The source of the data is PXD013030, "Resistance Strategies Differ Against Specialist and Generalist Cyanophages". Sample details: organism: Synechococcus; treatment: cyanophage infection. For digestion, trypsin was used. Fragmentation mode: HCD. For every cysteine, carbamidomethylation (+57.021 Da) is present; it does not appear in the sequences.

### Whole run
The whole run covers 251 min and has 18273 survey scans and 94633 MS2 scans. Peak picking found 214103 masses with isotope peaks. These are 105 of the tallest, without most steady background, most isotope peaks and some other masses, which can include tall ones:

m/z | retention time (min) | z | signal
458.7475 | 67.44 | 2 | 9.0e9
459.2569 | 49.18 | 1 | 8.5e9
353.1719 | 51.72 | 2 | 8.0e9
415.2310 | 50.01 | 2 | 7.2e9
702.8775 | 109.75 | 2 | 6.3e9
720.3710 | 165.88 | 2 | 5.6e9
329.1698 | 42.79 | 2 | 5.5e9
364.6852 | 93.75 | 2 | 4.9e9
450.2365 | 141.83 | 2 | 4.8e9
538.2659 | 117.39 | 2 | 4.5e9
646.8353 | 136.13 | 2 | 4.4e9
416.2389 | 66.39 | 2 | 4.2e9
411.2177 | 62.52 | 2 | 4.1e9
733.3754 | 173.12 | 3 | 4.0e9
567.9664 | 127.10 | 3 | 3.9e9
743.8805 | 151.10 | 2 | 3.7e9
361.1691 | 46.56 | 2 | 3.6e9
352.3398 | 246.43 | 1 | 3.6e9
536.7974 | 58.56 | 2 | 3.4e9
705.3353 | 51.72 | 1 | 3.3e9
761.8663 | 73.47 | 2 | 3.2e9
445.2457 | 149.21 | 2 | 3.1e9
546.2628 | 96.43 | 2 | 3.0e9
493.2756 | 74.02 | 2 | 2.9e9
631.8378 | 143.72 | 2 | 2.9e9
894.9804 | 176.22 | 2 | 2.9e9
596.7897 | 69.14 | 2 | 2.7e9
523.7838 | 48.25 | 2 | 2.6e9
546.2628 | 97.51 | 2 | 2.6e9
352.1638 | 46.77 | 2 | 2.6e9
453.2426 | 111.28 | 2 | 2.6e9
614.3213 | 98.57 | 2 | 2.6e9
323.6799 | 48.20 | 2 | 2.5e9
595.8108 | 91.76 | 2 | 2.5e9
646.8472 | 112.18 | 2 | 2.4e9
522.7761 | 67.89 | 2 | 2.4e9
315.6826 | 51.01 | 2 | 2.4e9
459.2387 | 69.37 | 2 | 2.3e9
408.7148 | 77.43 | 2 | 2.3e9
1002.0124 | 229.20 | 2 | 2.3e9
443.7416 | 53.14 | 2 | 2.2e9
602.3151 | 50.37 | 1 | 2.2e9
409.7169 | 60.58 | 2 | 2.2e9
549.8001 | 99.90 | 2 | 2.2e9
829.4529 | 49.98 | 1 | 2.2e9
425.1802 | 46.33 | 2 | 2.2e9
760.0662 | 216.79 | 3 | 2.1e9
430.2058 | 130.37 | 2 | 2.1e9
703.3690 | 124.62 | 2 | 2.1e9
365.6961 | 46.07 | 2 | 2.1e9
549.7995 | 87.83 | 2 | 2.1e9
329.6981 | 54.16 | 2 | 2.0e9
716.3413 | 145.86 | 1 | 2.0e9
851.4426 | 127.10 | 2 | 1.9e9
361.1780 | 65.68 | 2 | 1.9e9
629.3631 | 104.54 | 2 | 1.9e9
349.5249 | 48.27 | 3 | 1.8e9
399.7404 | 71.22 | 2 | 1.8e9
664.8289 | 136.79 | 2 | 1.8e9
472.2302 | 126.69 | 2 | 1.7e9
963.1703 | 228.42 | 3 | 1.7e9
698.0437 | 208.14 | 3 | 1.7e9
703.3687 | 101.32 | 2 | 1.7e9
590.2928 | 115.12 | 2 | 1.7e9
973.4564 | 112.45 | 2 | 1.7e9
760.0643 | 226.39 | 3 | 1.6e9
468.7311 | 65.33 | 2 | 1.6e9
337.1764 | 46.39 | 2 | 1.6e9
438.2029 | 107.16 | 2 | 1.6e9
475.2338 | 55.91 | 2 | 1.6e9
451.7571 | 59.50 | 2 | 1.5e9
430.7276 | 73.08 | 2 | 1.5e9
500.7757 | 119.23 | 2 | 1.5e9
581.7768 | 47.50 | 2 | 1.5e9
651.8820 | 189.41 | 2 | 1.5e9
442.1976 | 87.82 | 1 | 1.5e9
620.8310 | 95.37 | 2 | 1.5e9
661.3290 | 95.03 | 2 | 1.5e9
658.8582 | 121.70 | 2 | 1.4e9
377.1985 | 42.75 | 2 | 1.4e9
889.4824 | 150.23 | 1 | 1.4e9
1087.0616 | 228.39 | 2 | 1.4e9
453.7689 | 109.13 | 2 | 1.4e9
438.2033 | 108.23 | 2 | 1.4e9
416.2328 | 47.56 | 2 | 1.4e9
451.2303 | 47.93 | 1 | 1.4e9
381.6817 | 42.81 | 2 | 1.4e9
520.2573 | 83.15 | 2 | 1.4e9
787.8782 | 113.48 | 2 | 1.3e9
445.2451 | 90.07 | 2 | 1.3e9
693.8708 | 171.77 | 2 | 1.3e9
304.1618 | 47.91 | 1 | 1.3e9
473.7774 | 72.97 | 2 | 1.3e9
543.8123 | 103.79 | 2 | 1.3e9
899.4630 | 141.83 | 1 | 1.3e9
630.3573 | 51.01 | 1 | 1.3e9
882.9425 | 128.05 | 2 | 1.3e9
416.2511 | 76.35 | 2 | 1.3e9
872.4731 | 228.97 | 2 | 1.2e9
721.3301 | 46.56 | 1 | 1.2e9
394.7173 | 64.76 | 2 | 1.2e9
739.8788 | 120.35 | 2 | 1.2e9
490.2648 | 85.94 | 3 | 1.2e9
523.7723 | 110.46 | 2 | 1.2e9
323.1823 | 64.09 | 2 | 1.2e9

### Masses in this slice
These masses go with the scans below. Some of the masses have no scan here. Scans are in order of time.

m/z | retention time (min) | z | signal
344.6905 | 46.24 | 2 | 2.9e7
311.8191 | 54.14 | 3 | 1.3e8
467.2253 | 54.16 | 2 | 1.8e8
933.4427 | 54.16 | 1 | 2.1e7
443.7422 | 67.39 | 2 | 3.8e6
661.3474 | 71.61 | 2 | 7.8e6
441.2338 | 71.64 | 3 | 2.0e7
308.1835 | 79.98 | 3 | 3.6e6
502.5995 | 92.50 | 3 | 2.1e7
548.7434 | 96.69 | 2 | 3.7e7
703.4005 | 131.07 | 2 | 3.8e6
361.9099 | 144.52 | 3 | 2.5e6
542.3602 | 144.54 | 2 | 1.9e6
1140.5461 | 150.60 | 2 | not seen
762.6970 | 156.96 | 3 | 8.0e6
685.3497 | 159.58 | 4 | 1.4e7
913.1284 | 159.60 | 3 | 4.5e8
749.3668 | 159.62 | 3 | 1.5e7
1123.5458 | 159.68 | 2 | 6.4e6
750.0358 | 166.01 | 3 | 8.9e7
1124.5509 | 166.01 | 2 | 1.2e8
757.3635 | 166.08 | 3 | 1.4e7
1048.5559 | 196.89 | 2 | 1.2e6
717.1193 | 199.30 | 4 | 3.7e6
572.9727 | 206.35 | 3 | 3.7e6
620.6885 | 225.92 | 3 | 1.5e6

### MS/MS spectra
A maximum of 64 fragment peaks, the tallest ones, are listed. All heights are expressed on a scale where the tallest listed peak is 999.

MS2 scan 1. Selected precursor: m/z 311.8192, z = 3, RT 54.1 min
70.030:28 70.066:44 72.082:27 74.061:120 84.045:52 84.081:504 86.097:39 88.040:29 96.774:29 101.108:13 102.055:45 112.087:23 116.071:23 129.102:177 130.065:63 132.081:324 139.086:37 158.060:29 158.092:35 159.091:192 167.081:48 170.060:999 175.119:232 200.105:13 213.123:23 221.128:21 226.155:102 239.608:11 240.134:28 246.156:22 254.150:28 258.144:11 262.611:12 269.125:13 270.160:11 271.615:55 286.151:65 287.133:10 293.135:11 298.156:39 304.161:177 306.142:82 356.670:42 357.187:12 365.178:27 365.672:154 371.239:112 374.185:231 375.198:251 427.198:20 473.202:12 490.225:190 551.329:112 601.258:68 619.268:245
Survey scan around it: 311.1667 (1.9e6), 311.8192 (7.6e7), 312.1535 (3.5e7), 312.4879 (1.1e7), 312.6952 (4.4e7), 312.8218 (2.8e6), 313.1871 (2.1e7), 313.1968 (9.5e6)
Rank 1: WKEDAER (prob. 99%)
Peak annotations:
  84.045 imm(E-H2O)
  84.081 imm(K-NH3)
  88.040 imm(D)
  101.108 imm(K)
  102.055 imm(E)
  112.087 imm(R-NH3)
  158.092 b2^2+
  159.091 imm(W)
  175.119 y1
  271.615 b4-NH3^2+
  286.151 y2-H2O
  287.133 y2-NH3
  298.156 b2-NH3
  304.161 y2
  306.142 p-NH3^3+
  357.187 y3-H2O
  365.178 y6-H2O^2+
  365.672 y6-NH3^2+
  374.185 y6^2+
  375.198 y3
  427.198 b3-NH3
  473.202 y4-NH3
  490.225 y4
  601.258 y5-H2O
  619.268 y5

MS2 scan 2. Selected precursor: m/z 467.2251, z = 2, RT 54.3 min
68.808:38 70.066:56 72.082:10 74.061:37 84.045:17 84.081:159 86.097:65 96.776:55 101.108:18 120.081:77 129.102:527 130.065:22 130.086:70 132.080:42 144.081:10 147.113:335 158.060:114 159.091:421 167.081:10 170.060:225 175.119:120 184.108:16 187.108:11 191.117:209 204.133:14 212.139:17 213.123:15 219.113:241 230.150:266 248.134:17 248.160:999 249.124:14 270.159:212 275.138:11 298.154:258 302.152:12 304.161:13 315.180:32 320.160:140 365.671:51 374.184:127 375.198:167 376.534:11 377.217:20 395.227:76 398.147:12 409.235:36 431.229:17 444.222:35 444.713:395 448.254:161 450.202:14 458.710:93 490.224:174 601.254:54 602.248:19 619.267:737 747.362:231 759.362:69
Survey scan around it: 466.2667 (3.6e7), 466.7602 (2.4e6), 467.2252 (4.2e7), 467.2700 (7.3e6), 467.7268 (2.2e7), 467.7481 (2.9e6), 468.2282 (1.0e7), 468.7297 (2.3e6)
Same neutral mass as scan 1, in a different charge state and at about the same time. Recurring here: that scan's y1, y2, y3, y4, y5 and y6^2+.
Rank 1: WKEDAER (prob. 99%)
Peak annotations:
  84.045 imm(E-H2O)
  84.081 imm(K-NH3)
  101.108 imm(K)
  159.091 imm(W)
  175.119 y1
  298.154 b2-NH3
  304.161 y2
  315.180 b2
  365.671 y6-NH3^2+
  374.184 y6^2+
  375.198 y3
  444.222 b3
  458.710 p-NH3^2+
  490.224 y4
  601.254 y5-H2O
  619.267 y5
  747.362 y6

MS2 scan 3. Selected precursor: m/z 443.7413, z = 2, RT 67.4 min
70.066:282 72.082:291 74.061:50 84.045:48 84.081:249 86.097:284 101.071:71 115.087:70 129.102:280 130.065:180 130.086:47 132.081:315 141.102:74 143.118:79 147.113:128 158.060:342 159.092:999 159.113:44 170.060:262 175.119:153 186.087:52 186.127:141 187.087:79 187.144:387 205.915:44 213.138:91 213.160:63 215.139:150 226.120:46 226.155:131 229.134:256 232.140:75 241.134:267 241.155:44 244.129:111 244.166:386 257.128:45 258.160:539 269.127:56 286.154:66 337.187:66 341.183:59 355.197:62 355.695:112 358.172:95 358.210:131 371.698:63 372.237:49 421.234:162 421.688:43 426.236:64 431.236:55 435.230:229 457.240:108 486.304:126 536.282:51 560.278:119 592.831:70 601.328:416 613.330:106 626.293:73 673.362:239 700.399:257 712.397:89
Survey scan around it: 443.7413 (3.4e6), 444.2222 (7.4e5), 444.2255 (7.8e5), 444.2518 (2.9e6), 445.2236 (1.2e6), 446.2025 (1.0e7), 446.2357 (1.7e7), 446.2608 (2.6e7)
Rank 1: WVDKNPK (prob. 99%)
Peak annotations:
  70.066 imm(P)
  72.082 imm(V)
  84.081 imm(K-NH3)
  129.102 y1-H2O
  130.086 y1-NH3
  147.113 y1
  159.092 imm(W)
  226.155 y2-H2O
  244.166 y2
  258.160 a2
  286.154 b2
  341.183 y3-NH3
  358.172 int DKN
  358.210 y3
  435.230 p-NH3^2+
  457.240 int VDKN
  486.304 y4
  601.328 y5
  626.293 b5-NH3
  700.399 y6

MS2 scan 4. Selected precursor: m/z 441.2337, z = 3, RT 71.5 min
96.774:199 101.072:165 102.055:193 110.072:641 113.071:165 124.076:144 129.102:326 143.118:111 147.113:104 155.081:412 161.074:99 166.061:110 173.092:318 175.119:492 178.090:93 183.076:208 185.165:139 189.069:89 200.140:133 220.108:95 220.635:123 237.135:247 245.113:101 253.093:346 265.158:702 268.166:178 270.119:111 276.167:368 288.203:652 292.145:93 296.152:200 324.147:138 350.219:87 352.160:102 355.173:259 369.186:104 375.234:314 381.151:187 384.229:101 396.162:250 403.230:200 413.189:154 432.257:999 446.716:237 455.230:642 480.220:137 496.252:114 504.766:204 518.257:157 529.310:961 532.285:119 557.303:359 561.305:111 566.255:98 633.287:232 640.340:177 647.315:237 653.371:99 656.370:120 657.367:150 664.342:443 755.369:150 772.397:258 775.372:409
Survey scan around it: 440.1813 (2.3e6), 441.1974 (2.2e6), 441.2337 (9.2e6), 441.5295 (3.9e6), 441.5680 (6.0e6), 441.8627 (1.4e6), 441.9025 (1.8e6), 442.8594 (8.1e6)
Rank 1: EAIVHDQPGVTR (prob. 99%)
Peak annotations:
  101.072 imm(Q)
  102.055 a1
  110.072 imm(H)
  155.081 int PG
  173.092 a2
  175.119 y1
  183.076 b2-H2O
  237.135 int VH
  253.093 int HD
  265.158 y5^2+
  276.167 y2
  350.219 int IVH
  352.160 int VHD
  375.234 y3
  381.151 int HDQ
  432.257 y4
  446.716 y8-NH3^2+
  455.230 y8^2+
  480.220 int VHDQ
  496.252 y9-NH3^2+
  504.766 y9^2+
  529.310 y5
  532.285 b5-H2O
  561.305 y10^2+
  640.340 y6-NH3
  647.315 b6-H2O
  657.367 y6
  755.369 y7-NH3
  772.397 y7
  775.372 b7-H2O

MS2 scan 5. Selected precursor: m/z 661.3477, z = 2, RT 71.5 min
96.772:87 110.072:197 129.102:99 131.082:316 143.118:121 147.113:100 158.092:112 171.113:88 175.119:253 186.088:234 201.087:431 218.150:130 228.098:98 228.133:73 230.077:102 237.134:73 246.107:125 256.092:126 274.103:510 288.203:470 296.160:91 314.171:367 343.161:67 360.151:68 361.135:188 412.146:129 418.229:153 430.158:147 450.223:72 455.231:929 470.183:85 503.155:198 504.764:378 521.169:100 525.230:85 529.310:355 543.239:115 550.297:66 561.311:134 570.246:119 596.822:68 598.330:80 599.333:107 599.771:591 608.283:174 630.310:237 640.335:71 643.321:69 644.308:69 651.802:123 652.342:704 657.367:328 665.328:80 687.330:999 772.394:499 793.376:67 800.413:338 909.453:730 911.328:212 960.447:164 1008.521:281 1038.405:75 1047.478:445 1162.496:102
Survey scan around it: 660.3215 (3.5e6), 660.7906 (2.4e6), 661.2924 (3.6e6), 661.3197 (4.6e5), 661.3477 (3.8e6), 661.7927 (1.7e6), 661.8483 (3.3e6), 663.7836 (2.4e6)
Same neutral mass as scan 4, at another charge and at about the same time. Shared peaks include that scan's y1, y5, y6, y7, y8^2+, y9^2+ and y10^2+.
Rank 1: EAIVHDQPGVTR (prob. 99%)
Peak annotations:
  110.072 imm(H)
  158.092 y1-NH3
  175.119 y1
  201.087 b2
  237.134 int VH
  296.160 b3-H2O
  314.171 b3
  455.231 y8^2+
  504.764 y9^2+
  529.310 y5
  550.297 b5
  561.311 y10^2+
  596.822 y11^2+
  640.335 y6-NH3
  652.342 p-H2O^2+
  657.367 y6
  665.328 b6
  772.394 y7
  793.376 b7
  909.453 y8
  1008.521 y9

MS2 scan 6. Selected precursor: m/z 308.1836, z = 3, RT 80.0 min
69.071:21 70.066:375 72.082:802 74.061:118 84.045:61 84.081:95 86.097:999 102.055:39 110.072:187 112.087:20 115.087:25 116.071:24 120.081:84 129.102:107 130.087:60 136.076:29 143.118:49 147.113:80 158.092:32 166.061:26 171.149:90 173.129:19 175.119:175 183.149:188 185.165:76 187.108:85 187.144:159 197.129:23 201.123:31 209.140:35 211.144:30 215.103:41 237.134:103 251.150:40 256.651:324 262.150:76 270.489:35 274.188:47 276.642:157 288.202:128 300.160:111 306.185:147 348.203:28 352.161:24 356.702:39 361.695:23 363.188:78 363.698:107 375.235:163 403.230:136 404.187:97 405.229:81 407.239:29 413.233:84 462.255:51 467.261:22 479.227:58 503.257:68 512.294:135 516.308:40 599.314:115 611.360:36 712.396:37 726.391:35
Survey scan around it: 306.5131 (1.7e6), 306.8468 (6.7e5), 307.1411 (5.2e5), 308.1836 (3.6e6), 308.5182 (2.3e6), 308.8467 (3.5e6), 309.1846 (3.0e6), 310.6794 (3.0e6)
Rank 1: LPIHVSEK (prob. 99%)
Peak annotations:
  70.066 imm(P)
  72.082 imm(V)
  74.061 y1^2+
  84.045 imm(E-H2O)
  84.081 imm(K-NH3)
  86.097 imm(L/I)
  102.055 imm(E)
  110.072 imm(H)
  129.102 y1-H2O
  130.087 y1-NH3
  147.113 y1
  183.149 a2
  187.108 int VS
  209.140 int HV-CO
  211.144 b2
  237.134 int HV
  251.150 int IH
  270.489 y7^3+
  300.160 y5^2+
  348.203 int PIH
  356.702 y6^2+
  363.188 y3
  405.229 y7^2+
  462.255 y4
  599.314 y5
  712.396 y6
Apparently also in the isolation window: VVDVHISR/3 at m/z 308.85, with y1 175.119, y2 262.150, y3 375.235, y4 512.294, y5 611.360, y6 726.391

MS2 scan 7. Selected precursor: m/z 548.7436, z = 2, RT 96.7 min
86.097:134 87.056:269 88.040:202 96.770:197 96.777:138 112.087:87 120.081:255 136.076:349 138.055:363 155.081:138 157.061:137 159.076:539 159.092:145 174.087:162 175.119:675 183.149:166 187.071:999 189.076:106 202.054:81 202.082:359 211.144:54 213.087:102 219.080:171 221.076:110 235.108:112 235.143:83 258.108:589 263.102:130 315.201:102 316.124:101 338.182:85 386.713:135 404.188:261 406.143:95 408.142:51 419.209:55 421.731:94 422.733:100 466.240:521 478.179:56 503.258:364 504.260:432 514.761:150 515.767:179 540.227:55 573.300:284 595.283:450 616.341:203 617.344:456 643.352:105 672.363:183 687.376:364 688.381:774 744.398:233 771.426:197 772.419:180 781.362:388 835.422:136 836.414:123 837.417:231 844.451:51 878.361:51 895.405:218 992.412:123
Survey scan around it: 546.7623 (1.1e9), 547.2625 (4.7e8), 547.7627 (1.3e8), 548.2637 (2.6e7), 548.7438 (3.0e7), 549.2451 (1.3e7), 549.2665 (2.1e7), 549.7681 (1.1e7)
Rank 1: NSNWEGAYR (prob. 99%)
Peak annotations:
  87.056 a1
  112.087 imm(R-NH3)
  136.076 imm(Y)
  159.092 imm(W)
  174.087 a2
  175.119 y1
  202.082 b2
  258.108 int EGA
  316.124 b3
  338.182 y2
  466.240 y4
  540.227 p-NH3^2+
  595.283 y5
  781.362 y6
  895.405 y7

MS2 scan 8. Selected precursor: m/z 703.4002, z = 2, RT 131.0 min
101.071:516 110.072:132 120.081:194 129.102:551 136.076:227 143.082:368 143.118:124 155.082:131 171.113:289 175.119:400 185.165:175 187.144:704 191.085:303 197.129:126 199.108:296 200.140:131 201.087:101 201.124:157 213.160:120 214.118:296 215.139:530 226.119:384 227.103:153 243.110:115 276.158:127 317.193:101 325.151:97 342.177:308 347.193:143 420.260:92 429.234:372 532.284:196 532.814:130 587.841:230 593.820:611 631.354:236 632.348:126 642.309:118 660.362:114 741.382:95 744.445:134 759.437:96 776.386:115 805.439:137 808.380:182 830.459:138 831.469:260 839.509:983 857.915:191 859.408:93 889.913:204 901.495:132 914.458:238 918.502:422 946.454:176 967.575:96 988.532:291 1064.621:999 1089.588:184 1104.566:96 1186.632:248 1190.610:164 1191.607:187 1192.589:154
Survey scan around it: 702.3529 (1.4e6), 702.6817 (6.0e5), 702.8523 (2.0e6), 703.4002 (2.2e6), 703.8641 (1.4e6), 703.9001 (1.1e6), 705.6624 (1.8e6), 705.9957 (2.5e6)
Rank 1: VNQPQPGAALLAAR (prob. 90%)
Peak annotations:
  101.071 imm(Q)
  175.119 y1
  214.118 b2
  226.119 int PGA
  317.193 y3
  325.151 b3-NH3
  342.177 b3
  420.260 y9^2+
  532.814 y11^2+
  839.509 y9
  967.575 y10
  1064.621 y11

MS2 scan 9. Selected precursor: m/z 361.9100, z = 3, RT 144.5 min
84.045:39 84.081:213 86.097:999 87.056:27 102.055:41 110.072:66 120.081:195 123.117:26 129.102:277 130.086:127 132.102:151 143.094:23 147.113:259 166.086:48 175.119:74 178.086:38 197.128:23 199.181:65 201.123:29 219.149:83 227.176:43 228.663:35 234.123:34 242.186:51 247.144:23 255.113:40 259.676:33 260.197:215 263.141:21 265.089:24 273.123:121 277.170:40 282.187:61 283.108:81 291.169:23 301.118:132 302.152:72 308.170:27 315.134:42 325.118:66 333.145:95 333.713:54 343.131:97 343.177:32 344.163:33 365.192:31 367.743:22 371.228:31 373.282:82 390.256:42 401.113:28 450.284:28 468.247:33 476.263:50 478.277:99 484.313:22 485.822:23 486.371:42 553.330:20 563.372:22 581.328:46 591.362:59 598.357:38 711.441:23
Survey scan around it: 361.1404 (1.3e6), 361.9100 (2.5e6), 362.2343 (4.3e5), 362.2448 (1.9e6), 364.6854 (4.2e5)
Rank 1: LKELNLILK (prob. 99%)
Peak annotations:
  84.045 imm(E-H2O)
  84.081 imm(K-NH3)
  86.097 imm(L/I)
  87.056 imm(N)
  102.055 imm(E)
  129.102 y1-H2O
  130.086 y1-NH3
  147.113 y1
  242.186 b2
  260.197 y2
  291.169 b5-NH3^2+
  371.228 b3
  373.282 y3
  484.313 b4
  485.822 y8^2+
  581.328 b5-NH3
  598.357 b5
  711.441 b6

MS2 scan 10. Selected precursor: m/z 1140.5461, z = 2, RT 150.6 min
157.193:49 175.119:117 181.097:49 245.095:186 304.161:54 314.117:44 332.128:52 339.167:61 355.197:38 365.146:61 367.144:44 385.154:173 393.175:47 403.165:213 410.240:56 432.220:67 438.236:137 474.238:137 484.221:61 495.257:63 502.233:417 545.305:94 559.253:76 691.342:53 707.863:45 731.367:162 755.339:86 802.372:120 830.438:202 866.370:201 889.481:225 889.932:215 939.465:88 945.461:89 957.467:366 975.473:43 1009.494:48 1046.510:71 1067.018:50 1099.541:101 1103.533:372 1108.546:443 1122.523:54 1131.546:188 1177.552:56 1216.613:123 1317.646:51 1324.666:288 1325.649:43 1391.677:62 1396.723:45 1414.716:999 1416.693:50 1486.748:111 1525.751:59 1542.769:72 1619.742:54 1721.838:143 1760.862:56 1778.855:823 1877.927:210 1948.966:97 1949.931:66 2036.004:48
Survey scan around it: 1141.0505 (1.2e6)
Rank 1: not identified

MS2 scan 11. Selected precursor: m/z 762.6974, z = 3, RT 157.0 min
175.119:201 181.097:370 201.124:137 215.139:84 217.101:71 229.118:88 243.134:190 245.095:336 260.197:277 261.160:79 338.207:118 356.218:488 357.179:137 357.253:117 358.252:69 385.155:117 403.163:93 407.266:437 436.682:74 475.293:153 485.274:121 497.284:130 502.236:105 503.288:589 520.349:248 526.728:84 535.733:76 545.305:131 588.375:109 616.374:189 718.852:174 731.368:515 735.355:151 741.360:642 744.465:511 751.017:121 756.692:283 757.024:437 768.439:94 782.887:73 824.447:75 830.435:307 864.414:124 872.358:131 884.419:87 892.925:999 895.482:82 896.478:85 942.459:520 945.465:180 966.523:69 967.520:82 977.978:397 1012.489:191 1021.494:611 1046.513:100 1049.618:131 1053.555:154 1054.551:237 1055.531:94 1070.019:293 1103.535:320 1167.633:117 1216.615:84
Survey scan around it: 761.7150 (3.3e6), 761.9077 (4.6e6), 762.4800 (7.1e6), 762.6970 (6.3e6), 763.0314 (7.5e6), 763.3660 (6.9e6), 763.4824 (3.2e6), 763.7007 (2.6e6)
Rank 1: no confident match

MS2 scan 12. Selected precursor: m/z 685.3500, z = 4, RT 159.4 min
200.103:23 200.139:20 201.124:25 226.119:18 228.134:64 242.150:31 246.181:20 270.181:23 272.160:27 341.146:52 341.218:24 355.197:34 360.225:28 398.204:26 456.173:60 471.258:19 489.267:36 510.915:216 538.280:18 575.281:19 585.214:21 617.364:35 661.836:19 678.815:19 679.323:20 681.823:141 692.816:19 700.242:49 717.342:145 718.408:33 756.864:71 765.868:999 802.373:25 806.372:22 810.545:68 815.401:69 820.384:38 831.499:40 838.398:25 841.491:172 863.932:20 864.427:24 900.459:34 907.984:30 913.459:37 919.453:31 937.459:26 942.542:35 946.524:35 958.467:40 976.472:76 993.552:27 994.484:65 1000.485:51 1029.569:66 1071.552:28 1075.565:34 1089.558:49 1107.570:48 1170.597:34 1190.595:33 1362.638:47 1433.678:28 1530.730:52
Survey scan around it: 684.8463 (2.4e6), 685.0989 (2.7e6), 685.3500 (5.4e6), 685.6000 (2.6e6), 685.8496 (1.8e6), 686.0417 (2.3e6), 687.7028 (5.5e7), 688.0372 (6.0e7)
Rank 1: GLTTGYESAVAIPSAGDAEDLTKENVK via the M+2 peak (prob. 90%)
Peak annotations:
  246.181 y2
  272.160 b3
  355.197 b4-H2O
  360.225 y3
  471.258 y4-H2O
  489.267 y4
  538.280 y9^2+
  575.281 b6-H2O
  617.364 y5
  718.408 y6
  831.499 y7
  946.524 y8
  1075.565 y9

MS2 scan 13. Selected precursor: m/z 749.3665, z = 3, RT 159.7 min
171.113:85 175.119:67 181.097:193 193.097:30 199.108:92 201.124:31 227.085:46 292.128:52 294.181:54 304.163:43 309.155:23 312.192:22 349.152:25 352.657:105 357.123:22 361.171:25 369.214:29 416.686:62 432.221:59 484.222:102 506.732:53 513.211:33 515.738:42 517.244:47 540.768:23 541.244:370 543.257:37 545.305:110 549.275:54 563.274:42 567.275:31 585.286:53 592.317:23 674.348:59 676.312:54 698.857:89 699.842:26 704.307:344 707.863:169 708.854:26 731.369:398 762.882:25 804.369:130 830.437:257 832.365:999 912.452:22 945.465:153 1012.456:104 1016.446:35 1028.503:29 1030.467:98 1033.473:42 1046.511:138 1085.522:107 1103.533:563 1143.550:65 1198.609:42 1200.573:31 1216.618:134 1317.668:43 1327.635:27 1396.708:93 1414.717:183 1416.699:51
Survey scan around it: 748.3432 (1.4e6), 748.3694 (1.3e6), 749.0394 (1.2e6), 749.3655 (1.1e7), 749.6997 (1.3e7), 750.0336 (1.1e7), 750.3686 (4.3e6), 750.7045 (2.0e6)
Rank 1: M(ox)PS(-h2o)AVGYQPTLGTDVGELQER (prob. 70%)
Peak annotations:
  171.113 int AV
  175.119 y1
  181.097 b2-CH4SO
  199.108 int PT
  227.085 b2-H2O
  292.128 int YQ
  294.181 int PTL-H2O
  304.163 y2
  312.192 int PTL
  349.152 int GYQ
  369.214 int PTLG
  432.221 y3
  484.222 b5
  541.244 b6
  545.305 y4
  585.286 int PTLGTD
  674.348 y5
  676.312 a7
  698.857 y13-H2O^2+
  704.307 b7
  707.863 y13^2+
  731.369 y6
  762.882 y14-H2O^2+
  804.369 a8
  830.437 y7
  832.365 b8
  945.465 y8
  1012.456 b10-H2O
  1028.503 y9-H2O
  1030.467 b10
  1046.511 y9
  1085.522 y10-H2O
  1103.533 y10
  1143.550 b11
  1198.609 y11-H2O
  1200.573 b12
  1216.618 y11
  1317.668 y12
  1396.708 y13-H2O
  1414.717 y13

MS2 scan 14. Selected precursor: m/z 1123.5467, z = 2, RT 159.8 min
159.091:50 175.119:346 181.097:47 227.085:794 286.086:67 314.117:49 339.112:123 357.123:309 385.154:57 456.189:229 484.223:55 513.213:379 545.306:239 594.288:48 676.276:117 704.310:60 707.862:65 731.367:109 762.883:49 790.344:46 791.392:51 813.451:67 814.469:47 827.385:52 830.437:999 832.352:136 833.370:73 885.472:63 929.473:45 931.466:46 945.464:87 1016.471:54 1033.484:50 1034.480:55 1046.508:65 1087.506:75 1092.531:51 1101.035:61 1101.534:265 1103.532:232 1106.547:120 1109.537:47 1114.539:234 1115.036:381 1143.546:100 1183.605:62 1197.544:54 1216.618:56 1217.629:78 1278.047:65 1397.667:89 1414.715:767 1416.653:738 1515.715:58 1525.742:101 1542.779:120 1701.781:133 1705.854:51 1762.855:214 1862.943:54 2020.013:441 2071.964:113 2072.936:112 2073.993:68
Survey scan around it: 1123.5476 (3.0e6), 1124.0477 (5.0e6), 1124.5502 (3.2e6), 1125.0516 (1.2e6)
Rank 1: M(ox)PS(-h2o)AVGYQPTLGTDVGELQER (prob. 30%); alternatively MP(ox)S(-h2o)AVGYQPTLGTDVGELQER (prob. 5%)
Too few site-determining ions to place the modification firmly.
Peak annotations (first sequence):
  175.119 y1
  181.097 b2-CH4SO
  227.085 b2-H2O
  314.117 b3
  385.154 b4
  484.223 b5
  545.306 y4
  704.310 b7
  707.862 y13^2+
  731.367 y6
  762.883 y14-H2O^2+
  830.437 y7
  931.466 y17^2+
  945.464 y8
  1046.508 y9
  1103.532 y10
  1114.539 p-H2O^2+
  1115.036 p-NH3^2+
  1143.546 b11
  1216.618 y11
  1217.629 y11 iso1
  1414.715 y13
  1416.653 b14
  1515.715 b15
  1525.742 y14-NH3
  1542.779 y14
  1701.781 b17
  1705.854 y15
  1762.855 y16
  2071.964 b20

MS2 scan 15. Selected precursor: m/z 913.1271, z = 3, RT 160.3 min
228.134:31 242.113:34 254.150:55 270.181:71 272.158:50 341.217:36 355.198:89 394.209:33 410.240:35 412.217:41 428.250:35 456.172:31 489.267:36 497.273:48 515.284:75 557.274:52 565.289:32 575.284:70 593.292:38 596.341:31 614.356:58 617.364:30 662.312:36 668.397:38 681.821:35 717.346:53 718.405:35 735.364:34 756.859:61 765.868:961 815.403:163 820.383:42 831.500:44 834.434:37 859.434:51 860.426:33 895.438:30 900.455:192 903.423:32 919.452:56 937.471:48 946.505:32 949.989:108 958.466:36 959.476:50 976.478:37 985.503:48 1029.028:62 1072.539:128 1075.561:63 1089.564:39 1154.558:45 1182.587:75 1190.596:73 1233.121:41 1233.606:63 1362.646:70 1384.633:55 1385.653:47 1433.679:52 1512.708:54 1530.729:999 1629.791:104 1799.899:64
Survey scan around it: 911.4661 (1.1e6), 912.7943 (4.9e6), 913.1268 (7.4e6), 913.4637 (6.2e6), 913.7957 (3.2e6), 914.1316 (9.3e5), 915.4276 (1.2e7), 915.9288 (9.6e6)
Rank 1: GLTTGYESAVAIPSAGDAEDLTKENVK via the M+1 peak (prob. 85%)
Peak annotations:
  254.150 b3-H2O
  272.158 b3
  355.198 b4-H2O
  412.217 b5-H2O
  489.267 y4
  565.289 y10-NH3^2+
  575.284 b6-H2O
  593.292 b6
  617.364 y5
  718.405 y6
  831.500 y7
  946.505 y8
  1072.539 y21^2+
  1075.561 y9
  1182.587 y23^2+
  1233.121 y24^2+

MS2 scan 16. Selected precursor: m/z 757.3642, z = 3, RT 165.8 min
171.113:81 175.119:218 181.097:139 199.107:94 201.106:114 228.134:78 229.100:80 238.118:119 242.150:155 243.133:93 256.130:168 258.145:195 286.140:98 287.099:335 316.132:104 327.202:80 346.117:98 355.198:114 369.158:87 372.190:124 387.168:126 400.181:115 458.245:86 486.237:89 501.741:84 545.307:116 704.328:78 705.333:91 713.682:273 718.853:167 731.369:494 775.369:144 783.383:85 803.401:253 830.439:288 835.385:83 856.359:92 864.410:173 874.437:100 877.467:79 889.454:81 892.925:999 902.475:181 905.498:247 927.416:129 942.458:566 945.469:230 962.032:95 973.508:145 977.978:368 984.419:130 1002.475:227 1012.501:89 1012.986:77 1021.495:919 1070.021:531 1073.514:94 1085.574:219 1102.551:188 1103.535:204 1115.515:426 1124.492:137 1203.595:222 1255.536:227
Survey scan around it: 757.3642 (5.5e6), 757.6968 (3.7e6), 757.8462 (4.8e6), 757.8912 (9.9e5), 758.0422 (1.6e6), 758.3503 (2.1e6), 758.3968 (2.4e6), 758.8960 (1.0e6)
Rank 1: unassigned

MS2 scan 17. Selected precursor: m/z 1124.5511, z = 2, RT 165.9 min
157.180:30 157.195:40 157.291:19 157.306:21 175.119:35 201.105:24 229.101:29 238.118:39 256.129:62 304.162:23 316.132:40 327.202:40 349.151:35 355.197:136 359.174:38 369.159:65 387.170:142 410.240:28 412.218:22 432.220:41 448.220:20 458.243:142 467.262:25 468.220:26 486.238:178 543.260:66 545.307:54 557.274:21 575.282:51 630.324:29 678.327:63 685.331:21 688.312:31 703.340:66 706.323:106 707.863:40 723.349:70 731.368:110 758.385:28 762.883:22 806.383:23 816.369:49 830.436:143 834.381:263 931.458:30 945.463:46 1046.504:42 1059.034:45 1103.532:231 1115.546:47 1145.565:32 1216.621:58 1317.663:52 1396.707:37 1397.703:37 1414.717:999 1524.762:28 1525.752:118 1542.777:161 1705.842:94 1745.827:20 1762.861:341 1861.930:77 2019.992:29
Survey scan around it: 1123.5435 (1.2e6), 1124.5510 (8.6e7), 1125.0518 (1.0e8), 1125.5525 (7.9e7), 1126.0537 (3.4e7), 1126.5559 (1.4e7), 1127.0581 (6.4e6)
Rank 1: MPSAVGYQPTLGTDVGELQER (prob. 99%)
Peak annotations:
  175.119 y1
  201.105 a2
  229.101 b2
  238.118 int PSA-H2O
  256.129 int PSA
  304.162 y2
  316.132 b3
  349.151 int GYQ
  355.197 int PSAV
  359.174 a4
  369.159 b4-H2O
  387.170 b4
  412.218 int PSAVG
  432.220 y3
  448.220 int VGYQ
  458.243 a5
  486.238 b5
  543.260 b6
  545.307 y4
  575.282 int PSAVGY
  678.327 a7
  688.312 b7-H2O
  706.323 b7
  707.863 y13^2+
  731.368 y6
  762.883 y14-H2O^2+
  806.383 a8
  816.369 b8-H2O
  830.436 y7
  834.381 b8
  945.463 y8
  1046.504 y9
  1059.034 y20^2+
  1103.532 y10
  1115.546 p-H2O^2+
  1145.565 b11
  1216.621 y11
  1317.663 y12
  1396.707 y13-H2O
  1397.703 y13-NH3
  1414.717 y13
  1524.762 y14-H2O
  1525.752 y14-NH3
  1542.777 y14
  1705.842 y15
  1745.827 y16-NH3
  1762.861 y16
  1861.930 y17
  2019.992 y19

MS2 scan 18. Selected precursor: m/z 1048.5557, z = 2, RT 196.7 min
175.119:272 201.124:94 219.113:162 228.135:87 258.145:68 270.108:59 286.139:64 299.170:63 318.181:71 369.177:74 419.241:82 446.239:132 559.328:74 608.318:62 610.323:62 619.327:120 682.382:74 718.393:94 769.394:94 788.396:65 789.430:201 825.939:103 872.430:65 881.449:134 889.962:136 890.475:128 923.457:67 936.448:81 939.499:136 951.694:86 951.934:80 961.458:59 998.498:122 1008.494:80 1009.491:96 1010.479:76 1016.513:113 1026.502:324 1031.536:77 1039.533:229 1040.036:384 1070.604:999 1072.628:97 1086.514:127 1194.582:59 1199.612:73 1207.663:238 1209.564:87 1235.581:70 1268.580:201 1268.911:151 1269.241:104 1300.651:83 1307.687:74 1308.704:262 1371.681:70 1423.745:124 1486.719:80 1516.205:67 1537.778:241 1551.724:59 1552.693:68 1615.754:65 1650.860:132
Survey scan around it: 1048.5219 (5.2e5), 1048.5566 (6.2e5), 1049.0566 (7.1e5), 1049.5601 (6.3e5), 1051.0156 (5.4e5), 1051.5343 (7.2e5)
Rank 1: FAVQLNDTHPAIAVAELMR (prob. 99%)
Peak annotations:
  175.119 y1
  219.113 b2
  228.135 int VQ
  299.170 int AVQ
  318.181 b3
  419.241 y3
  446.239 b4
  559.328 b5
  619.327 y5
  718.393 y6
  769.394 y14^2+
  788.396 b7
  789.430 y7
  825.939 y15^2+
  881.449 y16-NH3^2+
  889.962 y16^2+
  939.499 y17^2+
  1008.494 b9-H2O
  1009.491 b9-NH3
  1026.502 b9
  1039.533 p-H2O^2+
  1040.036 p-NH3^2+
  1070.604 y10
  1194.582 b11
  1207.663 y11
  1307.687 b12
  1308.704 y12
  1423.745 y13
  1537.778 y14
  1650.860 y15

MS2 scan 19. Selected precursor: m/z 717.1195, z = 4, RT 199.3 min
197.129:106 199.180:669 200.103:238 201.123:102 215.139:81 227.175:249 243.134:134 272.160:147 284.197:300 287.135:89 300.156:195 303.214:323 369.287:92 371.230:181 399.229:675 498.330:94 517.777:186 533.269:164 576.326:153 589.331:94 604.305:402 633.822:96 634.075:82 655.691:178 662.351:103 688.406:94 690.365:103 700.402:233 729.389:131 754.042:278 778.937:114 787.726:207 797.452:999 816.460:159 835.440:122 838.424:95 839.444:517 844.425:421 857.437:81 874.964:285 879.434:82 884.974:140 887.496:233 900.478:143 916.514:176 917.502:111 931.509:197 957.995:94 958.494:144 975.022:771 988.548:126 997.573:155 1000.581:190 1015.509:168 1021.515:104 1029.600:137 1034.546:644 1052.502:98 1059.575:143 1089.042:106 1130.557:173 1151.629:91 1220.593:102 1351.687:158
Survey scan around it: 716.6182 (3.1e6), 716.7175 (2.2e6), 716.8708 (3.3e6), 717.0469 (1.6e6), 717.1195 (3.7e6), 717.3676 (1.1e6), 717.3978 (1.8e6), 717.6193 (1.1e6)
Rank 1: IIGIMCFDDGGEVDDKVIAVLADDKR via the M+1 peak (prob. 90%)
Peak annotations:
  199.180 a2
  227.175 b2
  284.197 b3
  300.156 int LAD
  303.214 y2
  533.269 y4
  604.305 y5
  778.937 y14^2+
  816.460 y7
  887.496 y8
  900.478 y17^2+
  957.995 y18^2+
  958.494 y18^2+ iso1
  1000.581 y9
  1015.509 y19^2+
  1089.042 y20^2+

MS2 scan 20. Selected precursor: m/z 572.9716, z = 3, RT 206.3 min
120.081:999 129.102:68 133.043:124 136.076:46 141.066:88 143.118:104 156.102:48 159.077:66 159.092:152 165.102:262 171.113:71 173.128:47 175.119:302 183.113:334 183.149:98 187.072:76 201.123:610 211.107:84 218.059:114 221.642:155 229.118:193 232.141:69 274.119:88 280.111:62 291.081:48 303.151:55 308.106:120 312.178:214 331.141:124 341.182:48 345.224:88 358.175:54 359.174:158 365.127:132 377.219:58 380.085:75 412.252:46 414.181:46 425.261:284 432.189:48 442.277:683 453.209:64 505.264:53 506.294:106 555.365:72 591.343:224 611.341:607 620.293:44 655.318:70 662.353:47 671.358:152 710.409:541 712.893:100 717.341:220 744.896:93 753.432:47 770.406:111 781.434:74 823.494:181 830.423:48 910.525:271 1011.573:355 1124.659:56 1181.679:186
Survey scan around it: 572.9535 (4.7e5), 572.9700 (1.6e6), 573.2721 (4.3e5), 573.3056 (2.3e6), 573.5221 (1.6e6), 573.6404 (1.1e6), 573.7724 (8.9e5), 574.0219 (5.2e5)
Rank 1: EVFCGLTSIVWLHR (prob. 99%)
Peak annotations:
  120.081 imm(F)
  133.043 imm(C(cam))
  143.118 int GL-CO
  159.092 imm(W)
  171.113 int GL
  175.119 y1
  201.123 a2
  211.107 b2-H2O
  218.059 int CG
  229.118 b2
  280.111 int FC-CO
  308.106 int FC
  312.178 y2
  331.141 int CGL
  358.175 b3-H2O
  365.127 int FCG
  412.252 y6^2+
  425.261 y3
  432.189 int CGLT
  506.294 y8^2+
  591.343 y10^2+
  611.341 y4
  662.353 y11-H2O^2+
  671.358 y11^2+
  710.409 y5
  744.896 y12^2+
  823.494 y6
  910.525 y7
  1011.573 y8
  1124.659 y9
  1181.679 y10

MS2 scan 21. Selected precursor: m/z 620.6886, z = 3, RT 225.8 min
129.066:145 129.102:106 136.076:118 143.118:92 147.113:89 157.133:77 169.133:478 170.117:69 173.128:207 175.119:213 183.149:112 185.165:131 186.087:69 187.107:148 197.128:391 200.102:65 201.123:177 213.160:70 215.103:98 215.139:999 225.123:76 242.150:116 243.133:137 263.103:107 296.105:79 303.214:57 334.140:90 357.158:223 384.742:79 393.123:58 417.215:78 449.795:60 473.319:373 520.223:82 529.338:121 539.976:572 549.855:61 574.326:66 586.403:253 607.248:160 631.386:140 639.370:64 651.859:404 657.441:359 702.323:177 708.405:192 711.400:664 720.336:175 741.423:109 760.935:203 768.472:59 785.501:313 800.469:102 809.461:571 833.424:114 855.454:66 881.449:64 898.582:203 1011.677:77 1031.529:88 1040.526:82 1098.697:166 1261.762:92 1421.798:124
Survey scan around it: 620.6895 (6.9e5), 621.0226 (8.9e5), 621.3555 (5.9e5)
Rank 1: EIPVCYSILQALGLRK (prob. 99%)
Peak annotations:
  129.102 y1-H2O
  136.076 imm(Y)
  147.113 y1
  169.133 int PV-CO
  173.128 int SI-CO
  197.128 int PV
  200.102 int QA
  201.123 int SI
  215.139 a2
  225.123 b2-H2O
  242.150 int LQ
  243.133 b2
  303.214 y2
  357.158 int PVC
  384.742 y7-NH3^2+
  449.795 y8^2+
  473.319 y4
  520.223 int PVCY
  539.976 y14^3+
  549.855 y10^2+
  586.403 y5
  631.386 y11^2+
  657.441 y6
  711.400 y12^2+
  720.336 int PVCYSI
  760.935 y13^2+
  768.472 y7-NH3
  785.501 y7
  809.461 y14^2+
  898.582 y8
  1011.677 y9
  1098.697 y10
  1261.762 y11
  1421.798 y12

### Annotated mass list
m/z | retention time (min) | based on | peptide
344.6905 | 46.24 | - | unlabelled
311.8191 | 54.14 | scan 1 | WKEDAER
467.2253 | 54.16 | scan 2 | WKEDAER
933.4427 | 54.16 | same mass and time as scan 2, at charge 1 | WKEDAER
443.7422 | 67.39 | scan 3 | WVDKNPK
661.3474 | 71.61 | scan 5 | EAIVHDQPGVTR
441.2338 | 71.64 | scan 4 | EAIVHDQPGVTR
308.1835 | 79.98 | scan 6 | LPIHVSEK
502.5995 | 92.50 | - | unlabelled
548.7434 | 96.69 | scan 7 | NSNWEGAYR
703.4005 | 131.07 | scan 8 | VNQPQPGAALLAAR
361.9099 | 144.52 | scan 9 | LKELNLILK
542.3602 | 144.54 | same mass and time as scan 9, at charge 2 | LKELNLILK
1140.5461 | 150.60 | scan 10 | unlabelled
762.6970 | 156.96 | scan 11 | unlabelled
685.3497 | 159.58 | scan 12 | GLTTGYESAVAIPSAGDAEDLTKENVK via the M+2 peak
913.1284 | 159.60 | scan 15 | GLTTGYESAVAIPSAGDAEDLTKENVK via the M+1 peak
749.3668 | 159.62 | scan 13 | M(ox)PS(-h2o)AVGYQPTLGTDVGELQER (uncertain)
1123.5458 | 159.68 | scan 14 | M(ox)PS(-h2o)AVGYQPTLGTDVGELQER (only a guess)
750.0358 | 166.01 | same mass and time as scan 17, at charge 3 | MPSAVGYQPTLGTDVGELQER
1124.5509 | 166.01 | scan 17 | MPSAVGYQPTLGTDVGELQER
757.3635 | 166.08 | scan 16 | unlabelled
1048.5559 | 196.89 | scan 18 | FAVQLNDTHPAIAVAELMR
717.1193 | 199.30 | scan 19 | IIGIMCFDDGGEVDDKVIAVLADDKR via the M+1 peak
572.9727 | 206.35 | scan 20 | EVFCGLTSIVWLHR
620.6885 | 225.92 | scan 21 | EIPVCYSILQALGLRK